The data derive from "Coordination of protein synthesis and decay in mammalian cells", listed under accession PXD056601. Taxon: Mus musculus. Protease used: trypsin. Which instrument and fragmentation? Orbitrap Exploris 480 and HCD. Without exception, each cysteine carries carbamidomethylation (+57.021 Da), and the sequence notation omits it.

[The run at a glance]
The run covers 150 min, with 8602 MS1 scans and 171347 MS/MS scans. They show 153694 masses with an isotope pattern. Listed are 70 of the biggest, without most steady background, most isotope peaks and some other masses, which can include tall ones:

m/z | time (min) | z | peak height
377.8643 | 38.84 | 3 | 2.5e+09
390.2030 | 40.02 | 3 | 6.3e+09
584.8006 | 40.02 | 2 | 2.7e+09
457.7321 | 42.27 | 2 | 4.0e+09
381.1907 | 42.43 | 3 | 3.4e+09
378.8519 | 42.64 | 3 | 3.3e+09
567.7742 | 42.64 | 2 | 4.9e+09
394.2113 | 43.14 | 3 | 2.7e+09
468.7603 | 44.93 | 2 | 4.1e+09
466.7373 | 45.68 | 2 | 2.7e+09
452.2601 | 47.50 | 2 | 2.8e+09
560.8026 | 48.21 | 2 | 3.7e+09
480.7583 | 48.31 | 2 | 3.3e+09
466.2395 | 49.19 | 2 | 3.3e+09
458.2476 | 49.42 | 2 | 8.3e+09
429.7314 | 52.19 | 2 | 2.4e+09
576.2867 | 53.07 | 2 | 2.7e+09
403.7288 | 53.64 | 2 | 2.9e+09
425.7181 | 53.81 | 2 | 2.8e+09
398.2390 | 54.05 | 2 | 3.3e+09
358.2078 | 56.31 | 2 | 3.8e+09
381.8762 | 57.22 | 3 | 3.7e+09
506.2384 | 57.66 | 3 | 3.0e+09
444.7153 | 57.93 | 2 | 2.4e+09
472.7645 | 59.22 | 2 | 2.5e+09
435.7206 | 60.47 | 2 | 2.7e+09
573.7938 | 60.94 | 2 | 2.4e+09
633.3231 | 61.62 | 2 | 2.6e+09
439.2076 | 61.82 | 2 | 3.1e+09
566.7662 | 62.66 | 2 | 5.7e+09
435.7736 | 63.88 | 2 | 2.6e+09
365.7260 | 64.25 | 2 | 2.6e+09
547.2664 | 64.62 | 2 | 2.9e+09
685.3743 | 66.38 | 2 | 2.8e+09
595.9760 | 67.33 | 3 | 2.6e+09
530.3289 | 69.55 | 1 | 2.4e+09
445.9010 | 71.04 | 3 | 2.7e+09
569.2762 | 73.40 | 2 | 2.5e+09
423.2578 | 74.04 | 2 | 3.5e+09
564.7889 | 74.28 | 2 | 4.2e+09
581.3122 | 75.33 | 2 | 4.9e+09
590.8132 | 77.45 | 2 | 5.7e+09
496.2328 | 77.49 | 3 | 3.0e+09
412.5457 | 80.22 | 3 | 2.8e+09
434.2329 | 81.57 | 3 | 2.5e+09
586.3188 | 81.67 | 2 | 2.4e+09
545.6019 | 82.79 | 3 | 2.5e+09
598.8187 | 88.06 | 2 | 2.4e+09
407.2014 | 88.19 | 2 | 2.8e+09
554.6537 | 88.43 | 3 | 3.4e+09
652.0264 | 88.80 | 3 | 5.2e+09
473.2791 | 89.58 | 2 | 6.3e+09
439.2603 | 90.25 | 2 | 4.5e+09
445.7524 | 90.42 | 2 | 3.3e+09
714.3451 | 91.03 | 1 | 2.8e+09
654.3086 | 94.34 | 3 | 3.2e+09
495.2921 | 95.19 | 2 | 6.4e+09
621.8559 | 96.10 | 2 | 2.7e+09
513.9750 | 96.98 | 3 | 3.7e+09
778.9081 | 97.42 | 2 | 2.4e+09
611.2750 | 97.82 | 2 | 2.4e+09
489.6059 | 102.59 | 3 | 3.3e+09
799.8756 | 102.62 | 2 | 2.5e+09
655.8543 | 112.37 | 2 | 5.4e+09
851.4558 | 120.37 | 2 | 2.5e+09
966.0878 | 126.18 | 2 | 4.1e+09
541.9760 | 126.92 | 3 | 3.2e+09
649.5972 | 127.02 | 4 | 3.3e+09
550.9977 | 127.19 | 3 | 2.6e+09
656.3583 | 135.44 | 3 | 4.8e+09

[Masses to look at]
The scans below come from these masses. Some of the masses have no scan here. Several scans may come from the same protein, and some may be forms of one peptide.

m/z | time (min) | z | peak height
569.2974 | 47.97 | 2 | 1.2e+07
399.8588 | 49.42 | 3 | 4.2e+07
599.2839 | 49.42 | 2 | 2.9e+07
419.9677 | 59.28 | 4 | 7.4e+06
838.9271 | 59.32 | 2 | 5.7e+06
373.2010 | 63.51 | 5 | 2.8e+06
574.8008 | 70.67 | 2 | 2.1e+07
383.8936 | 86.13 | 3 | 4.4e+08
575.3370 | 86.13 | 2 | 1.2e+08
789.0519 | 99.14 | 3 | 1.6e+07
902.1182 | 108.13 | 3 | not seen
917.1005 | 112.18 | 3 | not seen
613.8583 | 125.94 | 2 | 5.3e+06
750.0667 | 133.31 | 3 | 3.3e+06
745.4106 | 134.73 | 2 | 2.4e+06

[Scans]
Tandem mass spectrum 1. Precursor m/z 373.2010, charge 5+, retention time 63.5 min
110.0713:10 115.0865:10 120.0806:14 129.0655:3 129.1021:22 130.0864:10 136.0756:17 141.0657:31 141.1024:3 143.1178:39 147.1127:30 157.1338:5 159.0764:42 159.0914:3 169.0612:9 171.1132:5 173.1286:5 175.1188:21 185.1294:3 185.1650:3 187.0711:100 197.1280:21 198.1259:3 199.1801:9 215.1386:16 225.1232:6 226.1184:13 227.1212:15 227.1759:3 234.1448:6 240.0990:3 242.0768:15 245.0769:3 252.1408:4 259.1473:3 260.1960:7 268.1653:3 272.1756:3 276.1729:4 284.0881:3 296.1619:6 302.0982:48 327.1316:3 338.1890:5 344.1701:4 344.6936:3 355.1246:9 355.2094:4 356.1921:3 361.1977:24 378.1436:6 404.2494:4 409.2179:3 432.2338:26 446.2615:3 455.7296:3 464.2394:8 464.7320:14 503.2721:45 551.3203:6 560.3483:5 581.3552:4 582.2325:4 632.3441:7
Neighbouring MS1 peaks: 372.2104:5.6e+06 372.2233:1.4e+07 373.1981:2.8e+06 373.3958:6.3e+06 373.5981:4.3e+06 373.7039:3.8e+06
Peptide matches: not identified

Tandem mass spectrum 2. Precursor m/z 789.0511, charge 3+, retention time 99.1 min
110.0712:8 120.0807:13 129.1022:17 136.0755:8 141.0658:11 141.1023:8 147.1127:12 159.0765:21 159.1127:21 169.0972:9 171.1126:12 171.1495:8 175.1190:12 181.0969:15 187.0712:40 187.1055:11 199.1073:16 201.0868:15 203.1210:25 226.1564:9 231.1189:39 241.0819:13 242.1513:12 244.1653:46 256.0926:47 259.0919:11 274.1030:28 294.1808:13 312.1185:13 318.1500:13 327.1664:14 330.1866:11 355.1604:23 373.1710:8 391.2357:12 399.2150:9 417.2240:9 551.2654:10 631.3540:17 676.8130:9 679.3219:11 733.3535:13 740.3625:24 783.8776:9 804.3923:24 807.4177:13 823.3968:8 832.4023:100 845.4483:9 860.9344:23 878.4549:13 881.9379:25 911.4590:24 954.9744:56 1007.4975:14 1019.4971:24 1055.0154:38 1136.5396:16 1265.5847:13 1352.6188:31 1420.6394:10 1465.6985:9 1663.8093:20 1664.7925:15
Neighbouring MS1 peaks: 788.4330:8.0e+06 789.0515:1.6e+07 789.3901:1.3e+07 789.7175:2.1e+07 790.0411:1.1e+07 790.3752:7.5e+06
Peptide matches:
1) GESVMVVPTLSEEEAKQCFPK 99%
Protein: Peroxiredoxin-6 (Prdx6, O08709)
Assigned peaks:
110.0712 8 unknown
120.0807 13 imm(F)
129.1022 17 y1-H2O
136.0755 8 unknown
141.0658 11 unknown
141.1023 8 unknown
147.1127 12 y1
159.0765 21 a2
159.1127 21 SV-CO internal
169.0972 9 SV-H2O internal
171.1126 12 PT-CO internal
171.1495 8 unknown
175.1190 12 unknown
181.0969 15 PT-H2O internal
187.0712 40 b2
187.1055 11 SV internal
199.1073 16 PT internal
201.0868 15 EA internal
203.1210 25 unknown
226.1564 9 y2-H2O
231.1189 39 unknown
241.0819 13 EE-H2O internal
242.1513 12 unknown
244.1653 46 y2
256.0926 47 b3-H2O
259.0919 11 EE internal
274.1030 28 b3
294.1808 13 unknown
312.1185 13 unknown
318.1500 13 SVM internal
327.1664 14 unknown
330.1866 11 VMV internal
355.1604 23 b4-H2O
373.1710 8 b4
391.2357 12 y3
399.2150 9 unknown
417.2240 9 unknown
551.2654 10 y4
631.3540 17 unknown
676.8130 9 y11(2+)
679.3219 11 y5
733.3535 13 y12(2+)
740.3625 24 unknown
783.8776 9 y13(2+)
804.3923 24 unknown
807.4177 13 y6
823.3968 8 y14-H2O(2+)
832.4023 100 y14(2+)
845.4483 9 unknown
860.9344 23 unknown
878.4549 13 y7
881.9379 25 y15(2+)
911.4590 24 unknown
954.9744 56 unknown
1007.4975 14 y8
1019.4971 24 unknown
1055.0154 38 unknown
1136.5396 16 y9
1265.5847 13 y10
1352.6188 31 y11
1420.6394 10 unknown
1465.6985 9 y12
1663.8093 20 y14
1664.7925 15 unknown

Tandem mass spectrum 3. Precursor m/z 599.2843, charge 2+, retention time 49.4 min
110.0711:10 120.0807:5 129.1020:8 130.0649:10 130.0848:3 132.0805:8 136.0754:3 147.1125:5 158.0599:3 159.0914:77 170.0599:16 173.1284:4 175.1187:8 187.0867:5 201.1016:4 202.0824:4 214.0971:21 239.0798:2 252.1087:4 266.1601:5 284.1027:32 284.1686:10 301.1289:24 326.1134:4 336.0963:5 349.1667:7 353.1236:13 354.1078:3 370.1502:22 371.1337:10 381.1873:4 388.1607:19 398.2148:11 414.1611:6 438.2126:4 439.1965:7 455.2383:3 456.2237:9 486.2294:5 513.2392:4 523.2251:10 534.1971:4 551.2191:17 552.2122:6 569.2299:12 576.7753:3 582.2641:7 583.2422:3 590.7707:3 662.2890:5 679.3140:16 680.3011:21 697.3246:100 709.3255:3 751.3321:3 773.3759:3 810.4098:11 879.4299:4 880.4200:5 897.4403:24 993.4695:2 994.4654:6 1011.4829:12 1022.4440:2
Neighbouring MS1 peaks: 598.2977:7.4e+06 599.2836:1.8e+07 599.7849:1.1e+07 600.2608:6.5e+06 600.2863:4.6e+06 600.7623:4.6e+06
Peptide matches:
1) WNSLPSDNHK 99%
Protein: Mitochondrial import receptor subunit TOM34 (Tomm34, Q9CYG7)
Assigned peaks:
110.0711 10 imm(H)
120.0807 5 unknown
129.1020 8 y1-H2O
130.0649 10 unknown
130.0848 3 y1-NH3
132.0805 8 unknown
136.0754 3 unknown
147.1125 5 y1
158.0599 3 unknown
159.0914 77 imm(W)
170.0599 16 unknown
173.1284 4 unknown
175.1187 8 unknown
187.0867 5 unknown
201.1016 4 unknown
202.0824 4 NS internal
214.0971 21 unknown
239.0798 2 unknown
252.1087 4 NH internal
266.1601 5 y2-H2O
284.1027 32 b2-NH3
284.1686 10 y2
301.1289 24 b2
326.1134 4 unknown
336.0963 5 unknown
349.1667 7 y6(2+)
353.1236 13 unknown
354.1078 3 unknown
370.1502 22 b3-H2O
371.1337 10 b3-NH3
381.1873 4 y3-NH3
388.1607 19 b3
398.2148 11 y3
414.1611 6 PSDN internal
438.2126 4 unknown
439.1965 7 unknown
455.2383 3 unknown
456.2237 9 unknown
486.2294 5 unknown
513.2392 4 y4
523.2251 10 unknown
534.1971 4 unknown
551.2191 17 PSDNH internal
552.2122 6 unknown
569.2299 12 unknown
576.7753 3 unknown
582.2641 7 y5-H2O
583.2422 3 y5-NH3
590.7707 3 precursor-NH3(2+)
662.2890 5 unknown
679.3140 16 y6-H2O
680.3011 21 y6-NH3
697.3246 100 y6
709.3255 3 unknown
751.3321 3 unknown
773.3759 3 unknown
810.4098 11 y7
879.4299 4 y8-H2O
880.4200 5 y8-NH3
897.4403 24 y8
993.4695 2 y9-H2O
994.4654 6 y9-NH3
1011.4829 12 y9
1022.4440 2 unknown

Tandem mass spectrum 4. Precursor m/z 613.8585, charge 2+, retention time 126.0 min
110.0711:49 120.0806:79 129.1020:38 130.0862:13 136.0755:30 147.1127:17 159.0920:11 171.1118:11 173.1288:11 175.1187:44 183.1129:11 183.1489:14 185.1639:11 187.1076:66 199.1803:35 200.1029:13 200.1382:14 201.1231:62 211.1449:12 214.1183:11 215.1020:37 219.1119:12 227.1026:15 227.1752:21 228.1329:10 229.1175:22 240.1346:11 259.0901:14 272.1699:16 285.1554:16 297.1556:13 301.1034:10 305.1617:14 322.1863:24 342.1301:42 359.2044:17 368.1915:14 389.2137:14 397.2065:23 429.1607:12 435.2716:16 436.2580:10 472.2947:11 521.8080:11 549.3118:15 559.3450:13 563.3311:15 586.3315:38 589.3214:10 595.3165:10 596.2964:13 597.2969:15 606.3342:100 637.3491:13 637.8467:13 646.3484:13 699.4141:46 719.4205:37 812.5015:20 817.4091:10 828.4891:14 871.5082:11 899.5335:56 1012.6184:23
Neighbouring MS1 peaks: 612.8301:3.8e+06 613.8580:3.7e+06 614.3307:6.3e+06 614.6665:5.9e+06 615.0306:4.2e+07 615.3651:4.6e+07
Peptide matches:
1) DVLSLLNLSPR 99%
Protein: Tetratricopeptide repeat protein 28 (Ttc28, Q80XJ3)
Assigned peaks:
110.0711 49 unknown
120.0806 79 unknown
129.1020 38 unknown
130.0862 13 unknown
136.0755 30 unknown
147.1127 17 unknown
159.0920 11 unknown
171.1118 11 unknown
173.1288 11 unknown
175.1187 44 y1
183.1129 11 unknown
183.1489 14 unknown
185.1639 11 unknown
187.1076 66 a2
199.1803 35 unknown
200.1029 13 unknown
200.1382 14 unknown
201.1231 62 unknown
211.1449 12 unknown
214.1183 11 unknown
215.1020 37 b2
219.1119 12 unknown
227.1026 15 unknown
227.1752 21 unknown
228.1329 10 unknown
229.1175 22 unknown
240.1346 11 unknown
259.0901 14 unknown
272.1699 16 y2
285.1554 16 y5-NH3(2+)
297.1556 13 unknown
301.1034 10 unknown
305.1617 14 unknown
322.1863 24 unknown
342.1301 42 unknown
359.2044 17 y3
368.1915 14 unknown
389.2137 14 unknown
397.2065 23 b4-H2O
429.1607 12 unknown
435.2716 16 unknown
436.2580 10 unknown
472.2947 11 y4
521.8080 11 unknown
549.3118 15 unknown
559.3450 13 unknown
563.3311 15 unknown
586.3315 38 y5
589.3214 10 unknown
595.3165 10 unknown
596.2964 13 unknown
597.2969 15 unknown
606.3342 100 unknown
637.3491 13 unknown
637.8467 13 unknown
646.3484 13 unknown
699.4141 46 y6
719.4205 37 unknown
812.5015 20 y7
817.4091 10 unknown
828.4891 14 unknown
871.5082 11 unknown
899.5335 56 y8
1012.6184 23 y9

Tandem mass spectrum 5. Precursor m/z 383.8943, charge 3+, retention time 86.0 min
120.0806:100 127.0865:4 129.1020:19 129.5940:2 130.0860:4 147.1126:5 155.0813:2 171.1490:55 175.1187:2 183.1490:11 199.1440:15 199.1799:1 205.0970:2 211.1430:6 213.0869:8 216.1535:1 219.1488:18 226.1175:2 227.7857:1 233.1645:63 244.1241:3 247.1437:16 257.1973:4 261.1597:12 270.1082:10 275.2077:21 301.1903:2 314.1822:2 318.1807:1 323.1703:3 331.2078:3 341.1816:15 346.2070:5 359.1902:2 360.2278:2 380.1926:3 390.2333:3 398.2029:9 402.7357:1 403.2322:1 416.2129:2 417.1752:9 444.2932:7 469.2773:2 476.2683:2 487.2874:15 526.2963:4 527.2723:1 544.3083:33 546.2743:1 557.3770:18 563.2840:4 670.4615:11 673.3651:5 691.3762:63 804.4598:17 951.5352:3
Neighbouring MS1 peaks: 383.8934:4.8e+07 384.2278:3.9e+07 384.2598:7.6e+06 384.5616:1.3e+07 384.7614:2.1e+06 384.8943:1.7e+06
Peptide matches:
1) VVFIFGPDKK 99%
Protein: Peroxiredoxin-6 (Prdx6, O08709)
Assigned peaks:
120.0806 100 imm(F)
127.0865 4 GP-CO internal
129.1020 19 y1-H2O
129.5940 2 y2-NH3(2+)
130.0860 4 y1-NH3
147.1126 5 y1
155.0813 2 GP internal
171.1490 55 a2
175.1187 2 unknown
183.1490 11 unknown
199.1440 15 b2
199.1799 1 unknown
205.0970 2 FG internal
211.1430 6 unknown
213.0869 8 PD internal
216.1535 1 unknown
219.1488 18 VF-CO internal
226.1175 2 unknown
227.7857 1 unknown
233.1645 63 FI-CO internal
244.1241 3 unknown
247.1437 16 VF internal
257.1973 4 y2-H2O
261.1597 12 FI internal
270.1082 10 GPD internal
275.2077 21 y2
301.1903 2 unknown
314.1822 2 unknown
318.1807 1 IFG internal
323.1703 3 unknown
331.2078 3 unknown
341.1816 15 PDK internal
346.2070 5 unknown
359.1902 2 unknown
360.2278 2 VFI internal
380.1926 3 unknown
390.2333 3 y3
398.2029 9 GPDK internal
402.7357 1 y7(2+)
403.2322 1 unknown
416.2129 2 unknown
417.1752 9 FGPD internal
444.2932 7 unknown
469.2773 2 y4-H2O
476.2683 2 y8(2+)
487.2874 15 y4
526.2963 4 y5-H2O
527.2723 1 unknown
544.3083 33 y5
546.2743 1 unknown
557.3770 18 unknown
563.2840 4 unknown
670.4615 11 unknown
673.3651 5 y6-H2O
691.3762 63 y6
804.4598 17 y7
951.5352 3 y8

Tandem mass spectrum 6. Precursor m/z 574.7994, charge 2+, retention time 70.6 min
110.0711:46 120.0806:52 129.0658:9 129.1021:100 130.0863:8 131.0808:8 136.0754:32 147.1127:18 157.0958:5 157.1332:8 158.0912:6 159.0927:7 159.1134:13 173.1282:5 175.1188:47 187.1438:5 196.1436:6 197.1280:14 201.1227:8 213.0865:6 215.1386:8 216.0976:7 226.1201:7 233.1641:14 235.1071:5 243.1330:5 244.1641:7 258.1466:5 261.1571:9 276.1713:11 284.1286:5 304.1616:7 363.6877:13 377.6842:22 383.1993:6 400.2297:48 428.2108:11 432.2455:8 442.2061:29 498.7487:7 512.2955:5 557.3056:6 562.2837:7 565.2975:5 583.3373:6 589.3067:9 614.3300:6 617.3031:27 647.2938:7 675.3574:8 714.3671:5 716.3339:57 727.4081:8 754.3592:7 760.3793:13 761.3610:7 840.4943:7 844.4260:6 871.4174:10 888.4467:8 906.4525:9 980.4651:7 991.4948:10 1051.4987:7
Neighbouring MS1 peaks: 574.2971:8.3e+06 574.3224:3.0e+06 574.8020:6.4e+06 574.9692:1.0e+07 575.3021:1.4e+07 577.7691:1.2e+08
Peptide matches:
1) IFQLEQENK 90%
Protein: FGFR1 oncogene partner 2 homolog (Fgfr1op2, Q9CRA9)
Assigned peaks:
110.0711 46 unknown
120.0806 52 imm(F)
129.0658 9 unknown
129.1021 100 y1-H2O
130.0863 8 y1-NH3
131.0808 8 unknown
136.0754 32 unknown
147.1127 18 y1
157.0958 5 unknown
157.1332 8 unknown
158.0912 6 unknown
159.0927 7 unknown
159.1134 13 unknown
173.1282 5 unknown
175.1188 47 unknown
187.1438 5 unknown
196.1436 6 unknown
197.1280 14 unknown
201.1227 8 unknown
213.0865 6 unknown
215.1386 8 unknown
216.0976 7 unknown
226.1201 7 unknown
233.1641 14 a2
235.1071 5 unknown
243.1330 5 unknown
244.1641 7 unknown
258.1466 5 unknown
261.1571 9 b2
276.1713 11 unknown
284.1286 5 unknown
304.1616 7 unknown
363.6877 13 unknown
377.6842 22 unknown
383.1993 6 unknown
400.2297 48 unknown
428.2108 11 unknown
432.2455 8 unknown
442.2061 29 unknown
498.7487 7 unknown
512.2955 5 unknown
557.3056 6 unknown
562.2837 7 unknown
565.2975 5 unknown
583.3373 6 unknown
589.3067 9 unknown
614.3300 6 b5-NH3
617.3031 27 unknown
647.2938 7 y5
675.3574 8 unknown
714.3671 5 unknown
716.3339 57 unknown
727.4081 8 unknown
754.3592 7 unknown
760.3793 13 y6
761.3610 7 unknown
840.4943 7 unknown
844.4260 6 unknown
871.4174 10 b7-NH3
888.4467 8 b7
906.4525 9 unknown
980.4651 7 unknown
991.4948 10 unknown
1051.4987 7 unknown
Further peaks fit a co-eluting peptide: SRFPEHELIVDPQR (3+), giving 175.1188 (y1) | 400.2297 (y3) | 617.3031 (b5) | 727.4081 (y6) | 754.3592 (b6) | 840.4943 (y7)

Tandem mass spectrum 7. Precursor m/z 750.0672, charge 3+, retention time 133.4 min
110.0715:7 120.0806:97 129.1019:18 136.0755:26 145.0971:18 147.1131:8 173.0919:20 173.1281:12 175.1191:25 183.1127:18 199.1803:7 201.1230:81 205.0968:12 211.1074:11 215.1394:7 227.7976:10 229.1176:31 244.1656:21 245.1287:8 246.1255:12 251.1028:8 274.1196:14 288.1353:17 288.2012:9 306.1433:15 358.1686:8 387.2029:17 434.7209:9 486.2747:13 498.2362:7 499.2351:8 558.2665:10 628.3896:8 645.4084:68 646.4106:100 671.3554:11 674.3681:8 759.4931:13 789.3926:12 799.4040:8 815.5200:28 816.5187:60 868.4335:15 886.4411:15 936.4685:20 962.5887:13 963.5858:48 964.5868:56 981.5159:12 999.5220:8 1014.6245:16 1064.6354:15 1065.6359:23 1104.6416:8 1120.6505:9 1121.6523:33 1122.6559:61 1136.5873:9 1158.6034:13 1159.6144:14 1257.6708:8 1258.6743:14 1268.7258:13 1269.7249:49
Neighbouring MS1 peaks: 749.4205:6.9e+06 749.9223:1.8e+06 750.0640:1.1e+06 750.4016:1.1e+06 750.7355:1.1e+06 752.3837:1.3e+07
Peptide matches:
1) TTHFALQSLLSLFDSTELPK 99%
Protein: Tetratricopeptide repeat protein 28 (Ttc28, Q80XJ3)
Assigned peaks:
110.0715 7 imm(H)
120.0806 97 imm(F)
129.1019 18 y1-H2O
136.0755 26 unknown
145.0971 18 unknown
147.1131 8 y1
173.0919 20 unknown
173.1281 12 unknown
175.1191 25 unknown
183.1127 18 unknown
199.1803 7 unknown
201.1230 81 unknown
205.0968 12 unknown
211.1074 11 unknown
215.1394 7 unknown
227.7976 10 unknown
229.1176 31 unknown
244.1656 21 y2
245.1287 8 unknown
246.1255 12 unknown
251.1028 8 unknown
274.1196 14 unknown
288.1353 17 unknown
288.2012 9 unknown
306.1433 15 unknown
358.1686 8 unknown
387.2029 17 unknown
434.7209 9 b8-H2O(2+)
486.2747 13 unknown
498.2362 7 unknown
499.2351 8 unknown
558.2665 10 b5
628.3896 8 unknown
645.4084 68 unknown
646.4106 100 unknown
671.3554 11 b6
674.3681 8 y6
759.4931 13 unknown
789.3926 12 y7
799.4040 8 b7
815.5200 28 unknown
816.5187 60 unknown
868.4335 15 b8-H2O
886.4411 15 b8
936.4685 20 y8
962.5887 13 unknown
963.5858 48 unknown
964.5868 56 unknown
981.5159 12 b9-H2O
999.5220 8 b9
1014.6245 16 unknown
1064.6354 15 unknown
1065.6359 23 unknown
1104.6416 8 unknown
1120.6505 9 unknown
1121.6523 33 unknown
1122.6559 61 unknown
1136.5873 9 y10
1158.6034 13 unknown
1159.6144 14 unknown
1257.6708 8 unknown
1258.6743 14 unknown
1268.7258 13 unknown
1269.7249 49 unknown

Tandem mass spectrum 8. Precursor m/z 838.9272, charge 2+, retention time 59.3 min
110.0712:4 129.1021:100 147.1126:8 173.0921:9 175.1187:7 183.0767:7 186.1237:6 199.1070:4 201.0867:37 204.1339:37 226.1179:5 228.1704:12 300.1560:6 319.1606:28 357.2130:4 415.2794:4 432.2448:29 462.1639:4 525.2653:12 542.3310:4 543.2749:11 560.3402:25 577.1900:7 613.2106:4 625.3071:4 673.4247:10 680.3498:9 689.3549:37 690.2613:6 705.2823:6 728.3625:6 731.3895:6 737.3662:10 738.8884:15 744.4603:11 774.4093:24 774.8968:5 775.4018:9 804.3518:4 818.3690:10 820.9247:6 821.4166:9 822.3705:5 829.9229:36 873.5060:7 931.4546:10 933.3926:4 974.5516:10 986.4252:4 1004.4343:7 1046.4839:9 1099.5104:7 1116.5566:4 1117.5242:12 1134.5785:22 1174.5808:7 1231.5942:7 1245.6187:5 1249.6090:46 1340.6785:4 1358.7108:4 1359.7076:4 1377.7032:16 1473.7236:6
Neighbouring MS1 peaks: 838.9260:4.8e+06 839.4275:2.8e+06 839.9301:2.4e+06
Peptide matches:
1) EAVKDCTEALKLDGK 99%
Protein: Mitochondrial import receptor subunit TOM34 (Tomm34, Q9CYG7)
Assigned peaks:
110.0712 4 unknown
129.1021 100 y1-H2O
147.1126 8 y1
173.0921 9 a2
175.1187 7 unknown
183.0767 7 b2-H2O
186.1237 6 y2-H2O
199.1070 4 unknown
201.0867 37 b2
204.1339 37 y2
226.1179 5 unknown
228.1704 12 VK internal
300.1560 6 b3
319.1606 28 y3
357.2130 4 KLD internal
415.2794 4 unknown
432.2448 29 y4
462.1639 4 CTEA internal
525.2653 12 b5-H2O
542.3310 4 y5-H2O
543.2749 11 b5
560.3402 25 y5
577.1900 7 unknown
613.2106 4 unknown
625.3071 4 y11(2+)
673.4247 10 y6
680.3498 9 y12-H2O(2+)
689.3549 37 y12(2+)
690.2613 6 unknown
705.2823 6 unknown
728.3625 6 b13-H2O(2+)
731.3895 6 unknown
737.3662 10 b13(2+)
738.8884 15 y13(2+)
744.4603 11 y7
774.4093 24 y14(2+)
774.8968 5 unknown
775.4018 9 unknown
804.3518 4 b7
818.3690 10 unknown
820.9247 6 unknown
821.4166 9 unknown
822.3705 5 unknown
829.9229 36 precursor-H2O(2+)
873.5060 7 y8
931.4546 10 unknown
933.3926 4 b8
974.5516 10 y9
986.4252 4 b9-H2O
1004.4343 7 b9
1046.4839 9 unknown
1099.5104 7 b10-H2O
1116.5566 4 unknown
1117.5242 12 b10
1134.5785 22 y10
1174.5808 7 unknown
1231.5942 7 y11-H2O
1245.6187 5 b11
1249.6090 46 y11
1340.6785 4 b12-H2O
1358.7108 4 unknown
1359.7076 4 unknown
1377.7032 16 y12
1473.7236 6 b13

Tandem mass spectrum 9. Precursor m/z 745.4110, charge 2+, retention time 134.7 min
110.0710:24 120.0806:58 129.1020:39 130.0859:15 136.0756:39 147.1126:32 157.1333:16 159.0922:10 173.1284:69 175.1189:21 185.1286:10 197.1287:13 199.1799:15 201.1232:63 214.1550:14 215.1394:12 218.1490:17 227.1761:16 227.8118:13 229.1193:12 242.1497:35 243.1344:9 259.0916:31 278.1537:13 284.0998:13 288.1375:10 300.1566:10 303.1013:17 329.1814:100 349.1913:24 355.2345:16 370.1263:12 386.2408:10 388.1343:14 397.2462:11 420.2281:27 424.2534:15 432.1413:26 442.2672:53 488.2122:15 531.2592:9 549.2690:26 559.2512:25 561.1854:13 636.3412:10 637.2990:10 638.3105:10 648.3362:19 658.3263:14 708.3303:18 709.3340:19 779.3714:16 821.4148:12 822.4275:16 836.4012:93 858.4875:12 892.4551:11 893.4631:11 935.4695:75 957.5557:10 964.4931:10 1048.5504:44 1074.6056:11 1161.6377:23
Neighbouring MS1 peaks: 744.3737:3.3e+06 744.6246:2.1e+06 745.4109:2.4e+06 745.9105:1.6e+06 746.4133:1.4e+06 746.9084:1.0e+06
Peptide matches:
1) SLQLLVGMVEAAMK 99%
Protein: Tetratricopeptide repeat protein 28 (Ttc28, Q80XJ3)
Assigned peaks:
110.0710 24 unknown
120.0806 58 unknown
129.1020 39 y1-H2O
130.0859 15 y1-NH3
136.0756 39 unknown
147.1126 32 y1
157.1333 16 unknown
159.0922 10 unknown
173.1284 69 a2
175.1189 21 unknown
185.1286 10 unknown
197.1287 13 unknown
199.1799 15 LL-CO internal
201.1232 63 b2
214.1550 14 LQ-CO internal
215.1394 12 unknown
218.1490 17 unknown
227.1761 16 LL internal
227.8118 13 unknown
229.1193 12 VE internal
242.1497 35 LQ internal
243.1344 9 unknown
259.0916 31 unknown
278.1537 13 y2
284.0998 13 unknown
288.1375 10 VGM internal
300.1566 10 VEA internal
303.1013 17 unknown
329.1814 100 b3
349.1913 24 y3
355.2345 16 LQL internal
370.1263 12 unknown
386.2408 10 unknown
388.1343 14 unknown
397.2462 11 unknown
420.2281 27 y4
424.2534 15 b4-H2O
432.1413 26 unknown
442.2672 53 b4
488.2122 15 unknown
531.2592 9 y5-H2O
549.2690 26 y5
559.2512 25 unknown
561.1854 13 unknown
636.3412 10 y12-H2O(2+)
637.2990 10 unknown
638.3105 10 unknown
648.3362 19 y6
658.3263 14 unknown
708.3303 18 unknown
709.3340 19 unknown
779.3714 16 y7
821.4148 12 unknown
822.4275 16 unknown
836.4012 93 y8
858.4875 12 unknown
892.4551 11 unknown
893.4631 11 unknown
935.4695 75 y9
957.5557 10 unknown
964.4931 10 unknown
1048.5504 44 y10
1074.6056 11 unknown
1161.6377 23 y11

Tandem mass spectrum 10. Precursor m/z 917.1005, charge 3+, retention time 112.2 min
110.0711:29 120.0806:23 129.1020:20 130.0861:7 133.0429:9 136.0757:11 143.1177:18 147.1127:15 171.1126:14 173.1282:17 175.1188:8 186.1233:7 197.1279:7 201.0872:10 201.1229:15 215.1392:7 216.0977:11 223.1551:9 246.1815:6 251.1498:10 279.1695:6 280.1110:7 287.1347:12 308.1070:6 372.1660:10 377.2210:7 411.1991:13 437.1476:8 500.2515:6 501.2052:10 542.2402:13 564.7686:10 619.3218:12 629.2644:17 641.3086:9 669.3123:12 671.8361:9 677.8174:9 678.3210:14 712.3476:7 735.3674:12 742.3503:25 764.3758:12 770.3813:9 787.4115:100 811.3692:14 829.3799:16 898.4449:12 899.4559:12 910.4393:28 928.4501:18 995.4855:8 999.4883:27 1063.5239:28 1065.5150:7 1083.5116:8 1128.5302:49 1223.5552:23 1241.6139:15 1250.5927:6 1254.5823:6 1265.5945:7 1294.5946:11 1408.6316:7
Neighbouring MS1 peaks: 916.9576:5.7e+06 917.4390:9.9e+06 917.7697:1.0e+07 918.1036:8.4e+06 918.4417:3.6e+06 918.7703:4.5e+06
Peptide matches:
1) EAAVLSEEELDQEVTIGDEPDSFVK 15%
2) HLEANQNELQAHVDQ[+0.9840]ITEMAAVMR 10%
Assigned peaks under the best match:
110.0711 29 unknown
120.0806 23 imm(F)
129.1020 20 y1-H2O
130.0861 7 y1-NH3
133.0429 9 unknown
136.0757 11 unknown
143.1177 18 unknown
147.1127 15 y1
171.1126 14 unknown
173.1282 17 unknown
175.1188 8 unknown
186.1233 7 unknown
197.1279 7 y3(2+)
201.0872 10 b2
201.1229 15 unknown
215.1392 7 unknown
216.0977 11 unknown
223.1551 9 unknown
246.1815 6 y2
251.1498 10 unknown
279.1695 6 unknown
280.1110 7 unknown
287.1347 12 unknown
308.1070 6 unknown
372.1660 10 unknown
377.2210 7 unknown
411.1991 13 y7(2+)
437.1476 8 unknown
500.2515 6 unknown
501.2052 10 unknown
542.2402 13 unknown
564.7686 10 unknown
619.3218 12 unknown
629.2644 17 unknown
641.3086 9 unknown
669.3123 12 unknown
671.8361 9 unknown
677.8174 9 unknown
678.3210 14 unknown
712.3476 7 unknown
735.3674 12 unknown
742.3503 25 unknown
764.3758 12 unknown
770.3813 9 unknown
787.4115 100 unknown
811.3692 14 b8-H2O
829.3799 16 b8
898.4449 12 unknown
899.4559 12 unknown
910.4393 28 unknown
928.4501 18 unknown
995.4855 8 unknown
999.4883 27 unknown
1063.5239 28 unknown
1065.5150 7 unknown
1083.5116 8 unknown
1128.5302 49 unknown
1223.5552 23 unknown
1241.6139 15 unknown
1250.5927 6 unknown
1254.5823 6 unknown
1265.5945 7 unknown
1294.5946 11 unknown
1408.6316 7 unknown

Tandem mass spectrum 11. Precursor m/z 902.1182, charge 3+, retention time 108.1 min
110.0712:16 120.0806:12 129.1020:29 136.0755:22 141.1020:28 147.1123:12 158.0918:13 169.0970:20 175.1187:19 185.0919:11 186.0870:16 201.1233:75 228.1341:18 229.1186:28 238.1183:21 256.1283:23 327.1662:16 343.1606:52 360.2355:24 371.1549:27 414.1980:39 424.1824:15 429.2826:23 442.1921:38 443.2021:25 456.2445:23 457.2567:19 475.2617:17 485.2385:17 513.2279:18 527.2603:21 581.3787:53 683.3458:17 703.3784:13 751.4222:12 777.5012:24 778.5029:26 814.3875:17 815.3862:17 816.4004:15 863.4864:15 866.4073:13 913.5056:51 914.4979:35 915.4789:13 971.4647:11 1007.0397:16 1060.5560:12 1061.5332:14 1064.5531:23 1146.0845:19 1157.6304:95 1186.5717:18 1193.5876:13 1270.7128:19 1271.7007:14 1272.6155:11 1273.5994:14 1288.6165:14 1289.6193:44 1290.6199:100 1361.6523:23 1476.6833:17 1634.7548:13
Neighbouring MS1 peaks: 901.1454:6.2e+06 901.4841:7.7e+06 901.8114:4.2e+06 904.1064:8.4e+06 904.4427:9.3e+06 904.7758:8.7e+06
Peptide matches:
1) DINAYN[+0.9840]GETPTEKLPFPIIDDKGR 95%
Protein: Peroxiredoxin-6 (Prdx6, O08709)
Assigned peaks:
110.0712 16 unknown
120.0806 12 imm(F)
129.1020 29 unknown
136.0755 22 imm(Y)
141.1020 28 unknown
147.1123 12 unknown
158.0918 13 y1-NH3
169.0970 20 unknown
175.1187 19 y1
185.0919 11 unknown
186.0870 16 unknown
201.1233 75 a2
228.1341 18 unknown
229.1186 28 b2
238.1183 21 unknown
256.1283 23 unknown
327.1662 16 unknown
343.1606 52 b3
360.2355 24 y3
371.1549 27 unknown
414.1980 39 b4
424.1824 15 unknown
429.2826 23 unknown
442.1921 38 unknown
443.2021 25 unknown
456.2445 23 PTEK internal
457.2567 19 y8(2+)
475.2617 17 y4
485.2385 17 unknown
513.2279 18 unknown
527.2603 21 unknown
581.3787 53 unknown
683.3458 17 unknown
703.3784 13 y6
751.4222 12 unknown
777.5012 24 unknown
778.5029 26 unknown
814.3875 17 b15-NH3(2+)
815.3862 17 unknown
816.4004 15 unknown
863.4864 15 y15(2+)
866.4073 13 unknown
913.5056 51 y8
914.4979 35 unknown
915.4789 13 unknown
971.4647 11 unknown
1007.0397 16 y18(2+)
1060.5560 12 unknown
1061.5332 14 unknown
1064.5531 23 y19(2+)
1146.0845 19 y20(2+)
1157.6304 95 y10
1186.5717 18 unknown
1193.5876 13 unknown
1270.7128 19 y11
1271.7007 14 unknown
1272.6155 11 unknown
1273.5994 14 unknown
1288.6165 14 unknown
1289.6193 44 unknown
1290.6199 100 unknown
1361.6523 23 unknown
1476.6833 17 unknown
1634.7548 13 unknown

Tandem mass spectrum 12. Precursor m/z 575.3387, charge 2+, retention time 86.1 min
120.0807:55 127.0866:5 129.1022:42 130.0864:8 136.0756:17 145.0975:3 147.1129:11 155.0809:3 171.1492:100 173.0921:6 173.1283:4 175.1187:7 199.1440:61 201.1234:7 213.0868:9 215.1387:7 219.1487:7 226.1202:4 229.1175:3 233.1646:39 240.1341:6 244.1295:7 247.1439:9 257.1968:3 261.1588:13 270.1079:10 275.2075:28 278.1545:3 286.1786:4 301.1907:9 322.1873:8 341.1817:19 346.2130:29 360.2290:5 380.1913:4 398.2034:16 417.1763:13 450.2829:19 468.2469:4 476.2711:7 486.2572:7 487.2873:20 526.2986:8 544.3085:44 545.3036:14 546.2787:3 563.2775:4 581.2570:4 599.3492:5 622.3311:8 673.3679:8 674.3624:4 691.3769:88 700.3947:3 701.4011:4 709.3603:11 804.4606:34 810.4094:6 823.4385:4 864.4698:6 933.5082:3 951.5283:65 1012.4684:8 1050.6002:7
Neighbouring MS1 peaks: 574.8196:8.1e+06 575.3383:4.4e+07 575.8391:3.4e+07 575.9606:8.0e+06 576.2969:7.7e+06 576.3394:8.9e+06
The same neutral mass as scan 5, at another charge and at about the same time. The peaks in common include that scan's y1, y2, y4, y5, y6, y7, y8 and y8(2+).
Peptide matches:
1) VVFIFGPDKK 99%
Protein: Peroxiredoxin-6 (Prdx6, O08709)
Assigned peaks:
120.0807 55 imm(F)
127.0866 5 GP-CO internal
129.1022 42 y1-H2O
130.0864 8 y1-NH3
136.0756 17 unknown
145.0975 3 unknown
147.1129 11 y1
155.0809 3 GP internal
171.1492 100 a2
173.0921 6 unknown
173.1283 4 unknown
175.1187 7 unknown
199.1440 61 b2
201.1234 7 unknown
213.0868 9 PD internal
215.1387 7 unknown
219.1487 7 VF-CO internal
226.1202 4 unknown
229.1175 3 unknown
233.1646 39 FI-CO internal
240.1341 6 unknown
244.1295 7 DK internal
247.1439 9 VF internal
257.1968 3 y2-H2O
261.1588 13 FI internal
270.1079 10 GPD internal
275.2075 28 y2
278.1545 3 unknown
286.1786 4 unknown
301.1907 9 unknown
322.1873 8 unknown
341.1817 19 PDK internal
346.2130 29 b3
360.2290 5 VFI internal
380.1913 4 unknown
398.2034 16 GPDK internal
417.1763 13 FGPD internal
450.2829 19 unknown
468.2469 4 unknown
476.2711 7 y8(2+)
486.2572 7 unknown
487.2873 20 y4
526.2986 8 y5-H2O
544.3085 44 y5
545.3036 14 unknown
546.2787 3 unknown
563.2775 4 unknown
581.2570 4 unknown
599.3492 5 unknown
622.3311 8 unknown
673.3679 8 y6-H2O
674.3624 4 unknown
691.3769 88 y6
700.3947 3 unknown
701.4011 4 unknown
709.3603 11 unknown
804.4606 34 y7
810.4094 6 unknown
823.4385 4 unknown
864.4698 6 unknown
933.5082 3 unknown
951.5283 65 y8
1012.4684 8 unknown
1050.6002 7 y9

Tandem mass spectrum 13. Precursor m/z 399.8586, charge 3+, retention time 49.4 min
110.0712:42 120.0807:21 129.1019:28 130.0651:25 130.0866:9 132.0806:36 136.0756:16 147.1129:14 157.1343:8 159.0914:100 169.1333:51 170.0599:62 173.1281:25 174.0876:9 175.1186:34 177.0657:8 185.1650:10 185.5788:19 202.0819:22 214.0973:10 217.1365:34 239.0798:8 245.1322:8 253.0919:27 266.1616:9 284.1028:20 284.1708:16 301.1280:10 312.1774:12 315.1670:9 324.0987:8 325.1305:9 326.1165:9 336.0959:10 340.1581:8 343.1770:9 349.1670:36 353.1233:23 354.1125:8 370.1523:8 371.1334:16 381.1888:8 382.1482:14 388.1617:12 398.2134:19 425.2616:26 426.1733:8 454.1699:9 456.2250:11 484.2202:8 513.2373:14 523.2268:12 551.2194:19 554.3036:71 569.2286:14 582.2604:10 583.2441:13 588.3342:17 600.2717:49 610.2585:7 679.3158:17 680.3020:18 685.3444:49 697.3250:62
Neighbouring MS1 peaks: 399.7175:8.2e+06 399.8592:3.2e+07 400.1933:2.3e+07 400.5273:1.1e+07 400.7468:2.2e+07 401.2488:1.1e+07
The same neutral mass as scan 3, in a different charge state and at about the same time. The peaks in common include scan 3's b2, b3, y1, y2, y3, y4, y6 and y6(2+).
Peptide matches:
1) WNSLPSDNHK 99%
Protein: Mitochondrial import receptor subunit TOM34 (Tomm34, Q9CYG7)
Assigned peaks:
110.0712 42 imm(H)
120.0807 21 unknown
129.1019 28 y1-H2O
130.0651 25 unknown
130.0866 9 y1-NH3
132.0806 36 unknown
136.0756 16 unknown
147.1129 14 y1
157.1343 8 unknown
159.0914 100 imm(W)
169.1333 51 unknown
170.0599 62 unknown
173.1281 25 unknown
174.0876 9 unknown
175.1186 34 unknown
177.0657 8 unknown
185.1650 10 unknown
185.5788 19 unknown
202.0819 22 unknown
214.0973 10 unknown
217.1365 34 unknown
239.0798 8 unknown
245.1322 8 unknown
253.0919 27 unknown
266.1616 9 y2-H2O
284.1028 20 b2-NH3
284.1708 16 y2
301.1280 10 b2
312.1774 12 unknown
315.1670 9 NSL internal
324.0987 8 unknown
325.1305 9 unknown
326.1165 9 unknown
336.0959 10 unknown
340.1581 8 y6-H2O(2+)
343.1770 9 unknown
349.1670 36 y6(2+)
353.1233 23 unknown
354.1125 8 unknown
370.1523 8 b3-H2O
371.1334 16 b3-NH3
381.1888 8 y3-NH3
382.1482 14 unknown
388.1617 12 b3
398.2134 19 y3
425.2616 26 unknown
426.1733 8 unknown
454.1699 9 SDNH internal
456.2250 11 unknown
484.2202 8 b4-NH3
513.2373 14 y4
523.2268 12 unknown
551.2194 19 PSDNH internal
554.3036 71 unknown
569.2286 14 unknown
582.2604 10 y5-H2O
583.2441 13 y5-NH3
588.3342 17 unknown
600.2717 49 y5
610.2585 7 unknown
679.3158 17 y6-H2O
680.3020 18 y6-NH3
685.3444 49 unknown
697.3250 62 y6

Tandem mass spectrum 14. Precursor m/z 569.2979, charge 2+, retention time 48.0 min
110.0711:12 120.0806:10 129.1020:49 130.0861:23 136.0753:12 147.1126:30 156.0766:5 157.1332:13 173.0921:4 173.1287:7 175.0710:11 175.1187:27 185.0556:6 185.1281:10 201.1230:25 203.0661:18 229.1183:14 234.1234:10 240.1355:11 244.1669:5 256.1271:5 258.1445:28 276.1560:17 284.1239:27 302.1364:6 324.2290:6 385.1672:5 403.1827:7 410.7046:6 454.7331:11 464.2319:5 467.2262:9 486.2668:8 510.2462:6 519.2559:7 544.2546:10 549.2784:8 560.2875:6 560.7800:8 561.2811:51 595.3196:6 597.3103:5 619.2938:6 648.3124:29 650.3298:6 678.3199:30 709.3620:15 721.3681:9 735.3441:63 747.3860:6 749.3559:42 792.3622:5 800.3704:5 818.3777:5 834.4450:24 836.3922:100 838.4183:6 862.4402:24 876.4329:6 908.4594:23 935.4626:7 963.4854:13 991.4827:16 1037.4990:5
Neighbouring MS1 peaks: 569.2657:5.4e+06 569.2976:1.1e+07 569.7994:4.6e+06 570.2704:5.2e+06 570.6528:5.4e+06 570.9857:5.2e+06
Peptide matches:
1) RASAYEALEK 99%
Protein: Mitochondrial import receptor subunit TOM34 (Tomm34, Q9CYG7)
Assigned peaks:
110.0711 12 unknown
120.0806 10 unknown
129.1020 49 y1-H2O
130.0861 23 y1-NH3
136.0753 12 imm(Y)
147.1126 30 y1
156.0766 5 unknown
157.1332 13 unknown
173.0921 4 unknown
173.1287 7 unknown
175.0710 11 unknown
175.1187 27 unknown
185.0556 6 unknown
185.1281 10 unknown
201.1230 25 unknown
203.0661 18 unknown
229.1183 14 unknown
234.1234 10 unknown
240.1355 11 unknown
244.1669 5 unknown
256.1271 5 unknown
258.1445 28 y2-H2O
276.1560 17 y2
284.1239 27 unknown
302.1364 6 unknown
324.2290 6 unknown
385.1672 5 unknown
403.1827 7 unknown
410.7046 6 unknown
454.7331 11 unknown
464.2319 5 unknown
467.2262 9 unknown
486.2668 8 unknown
510.2462 6 unknown
519.2559 7 unknown
544.2546 10 unknown
549.2784 8 b5
560.2875 6 precursor-H2O(2+)
560.7800 8 precursor-NH3(2+)
561.2811 51 unknown
595.3196 6 unknown
597.3103 5 unknown
619.2938 6 unknown
648.3124 29 unknown
650.3298 6 unknown
678.3199 30 b6
709.3620 15 unknown
721.3681 9 unknown
735.3441 63 unknown
747.3860 6 unknown
749.3559 42 b7
792.3622 5 unknown
800.3704 5 unknown
818.3777 5 unknown
834.4450 24 a8
836.3922 100 unknown
838.4183 6 unknown
862.4402 24 b8
876.4329 6 unknown
908.4594 23 unknown
935.4626 7 unknown
963.4854 13 y9-H2O
991.4827 16 b9
1037.4990 5 unknown
Further peaks fit a co-eluting peptide: DSVTSSPGMTR (2+), giving 175.1187 (y1) | 203.0661 (b2) | 302.1364 (b3) | 403.1827 (b4) | 561.2811 (y5) | 648.3124 (y6) | 735.3441 (y7) | 836.3922 (y8) | 935.4626 (y9)

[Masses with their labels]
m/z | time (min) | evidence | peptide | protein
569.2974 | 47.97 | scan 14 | RASAYEALEK | Tomm34
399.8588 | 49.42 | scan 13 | WNSLPSDNHK | Tomm34
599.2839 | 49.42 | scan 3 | WNSLPSDNHK | Tomm34
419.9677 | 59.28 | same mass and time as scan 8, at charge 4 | EAVKDCTEALKLDGK | Tomm34
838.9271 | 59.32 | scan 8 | EAVKDCTEALKLDGK | Tomm34
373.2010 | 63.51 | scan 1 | no label | -
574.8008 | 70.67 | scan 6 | IFQLEQENK | Fgfr1op2
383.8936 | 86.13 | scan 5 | VVFIFGPDKK | Prdx6
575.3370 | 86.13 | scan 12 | VVFIFGPDKK | Prdx6
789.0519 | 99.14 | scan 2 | GESVMVVPTLSEEEAKQCFPK | Prdx6
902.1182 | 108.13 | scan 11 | DINAYN[+0.9840]GETPTEKLPFPIIDDKGR | Prdx6
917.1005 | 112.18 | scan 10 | EAAVLSEEELDQEVTIGDEPDSFVK (only a guess) | -
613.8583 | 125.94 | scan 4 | DVLSLLNLSPR | Ttc28
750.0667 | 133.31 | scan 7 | TTHFALQSLLSLFDSTELPK | Ttc28
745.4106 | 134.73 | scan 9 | SLQLLVGMVEAAMK | Ttc28

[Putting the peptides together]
- Scans 2, 5, 11 and 12: 3 peptides of Peroxiredoxin-6 (Prdx6, O08709). These scans cover residues 85-108, 133-142 and 184-204 of its 224 residues.
- Scans 3, 8, 13 and 14: 3 peptides of Mitochondrial import receptor subunit TOM34 (Tomm34, Q9CYG7). These scans cover residues 91-100, 158-167 and 245-259 of its 309 residues.
- Scans 4, 7 and 9: 3 peptides of Tetratricopeptide repeat protein 28 (Ttc28, Q80XJ3). These scans cover residues 153-166, 1920-1939 and 2362-2372 of its 2450 residues.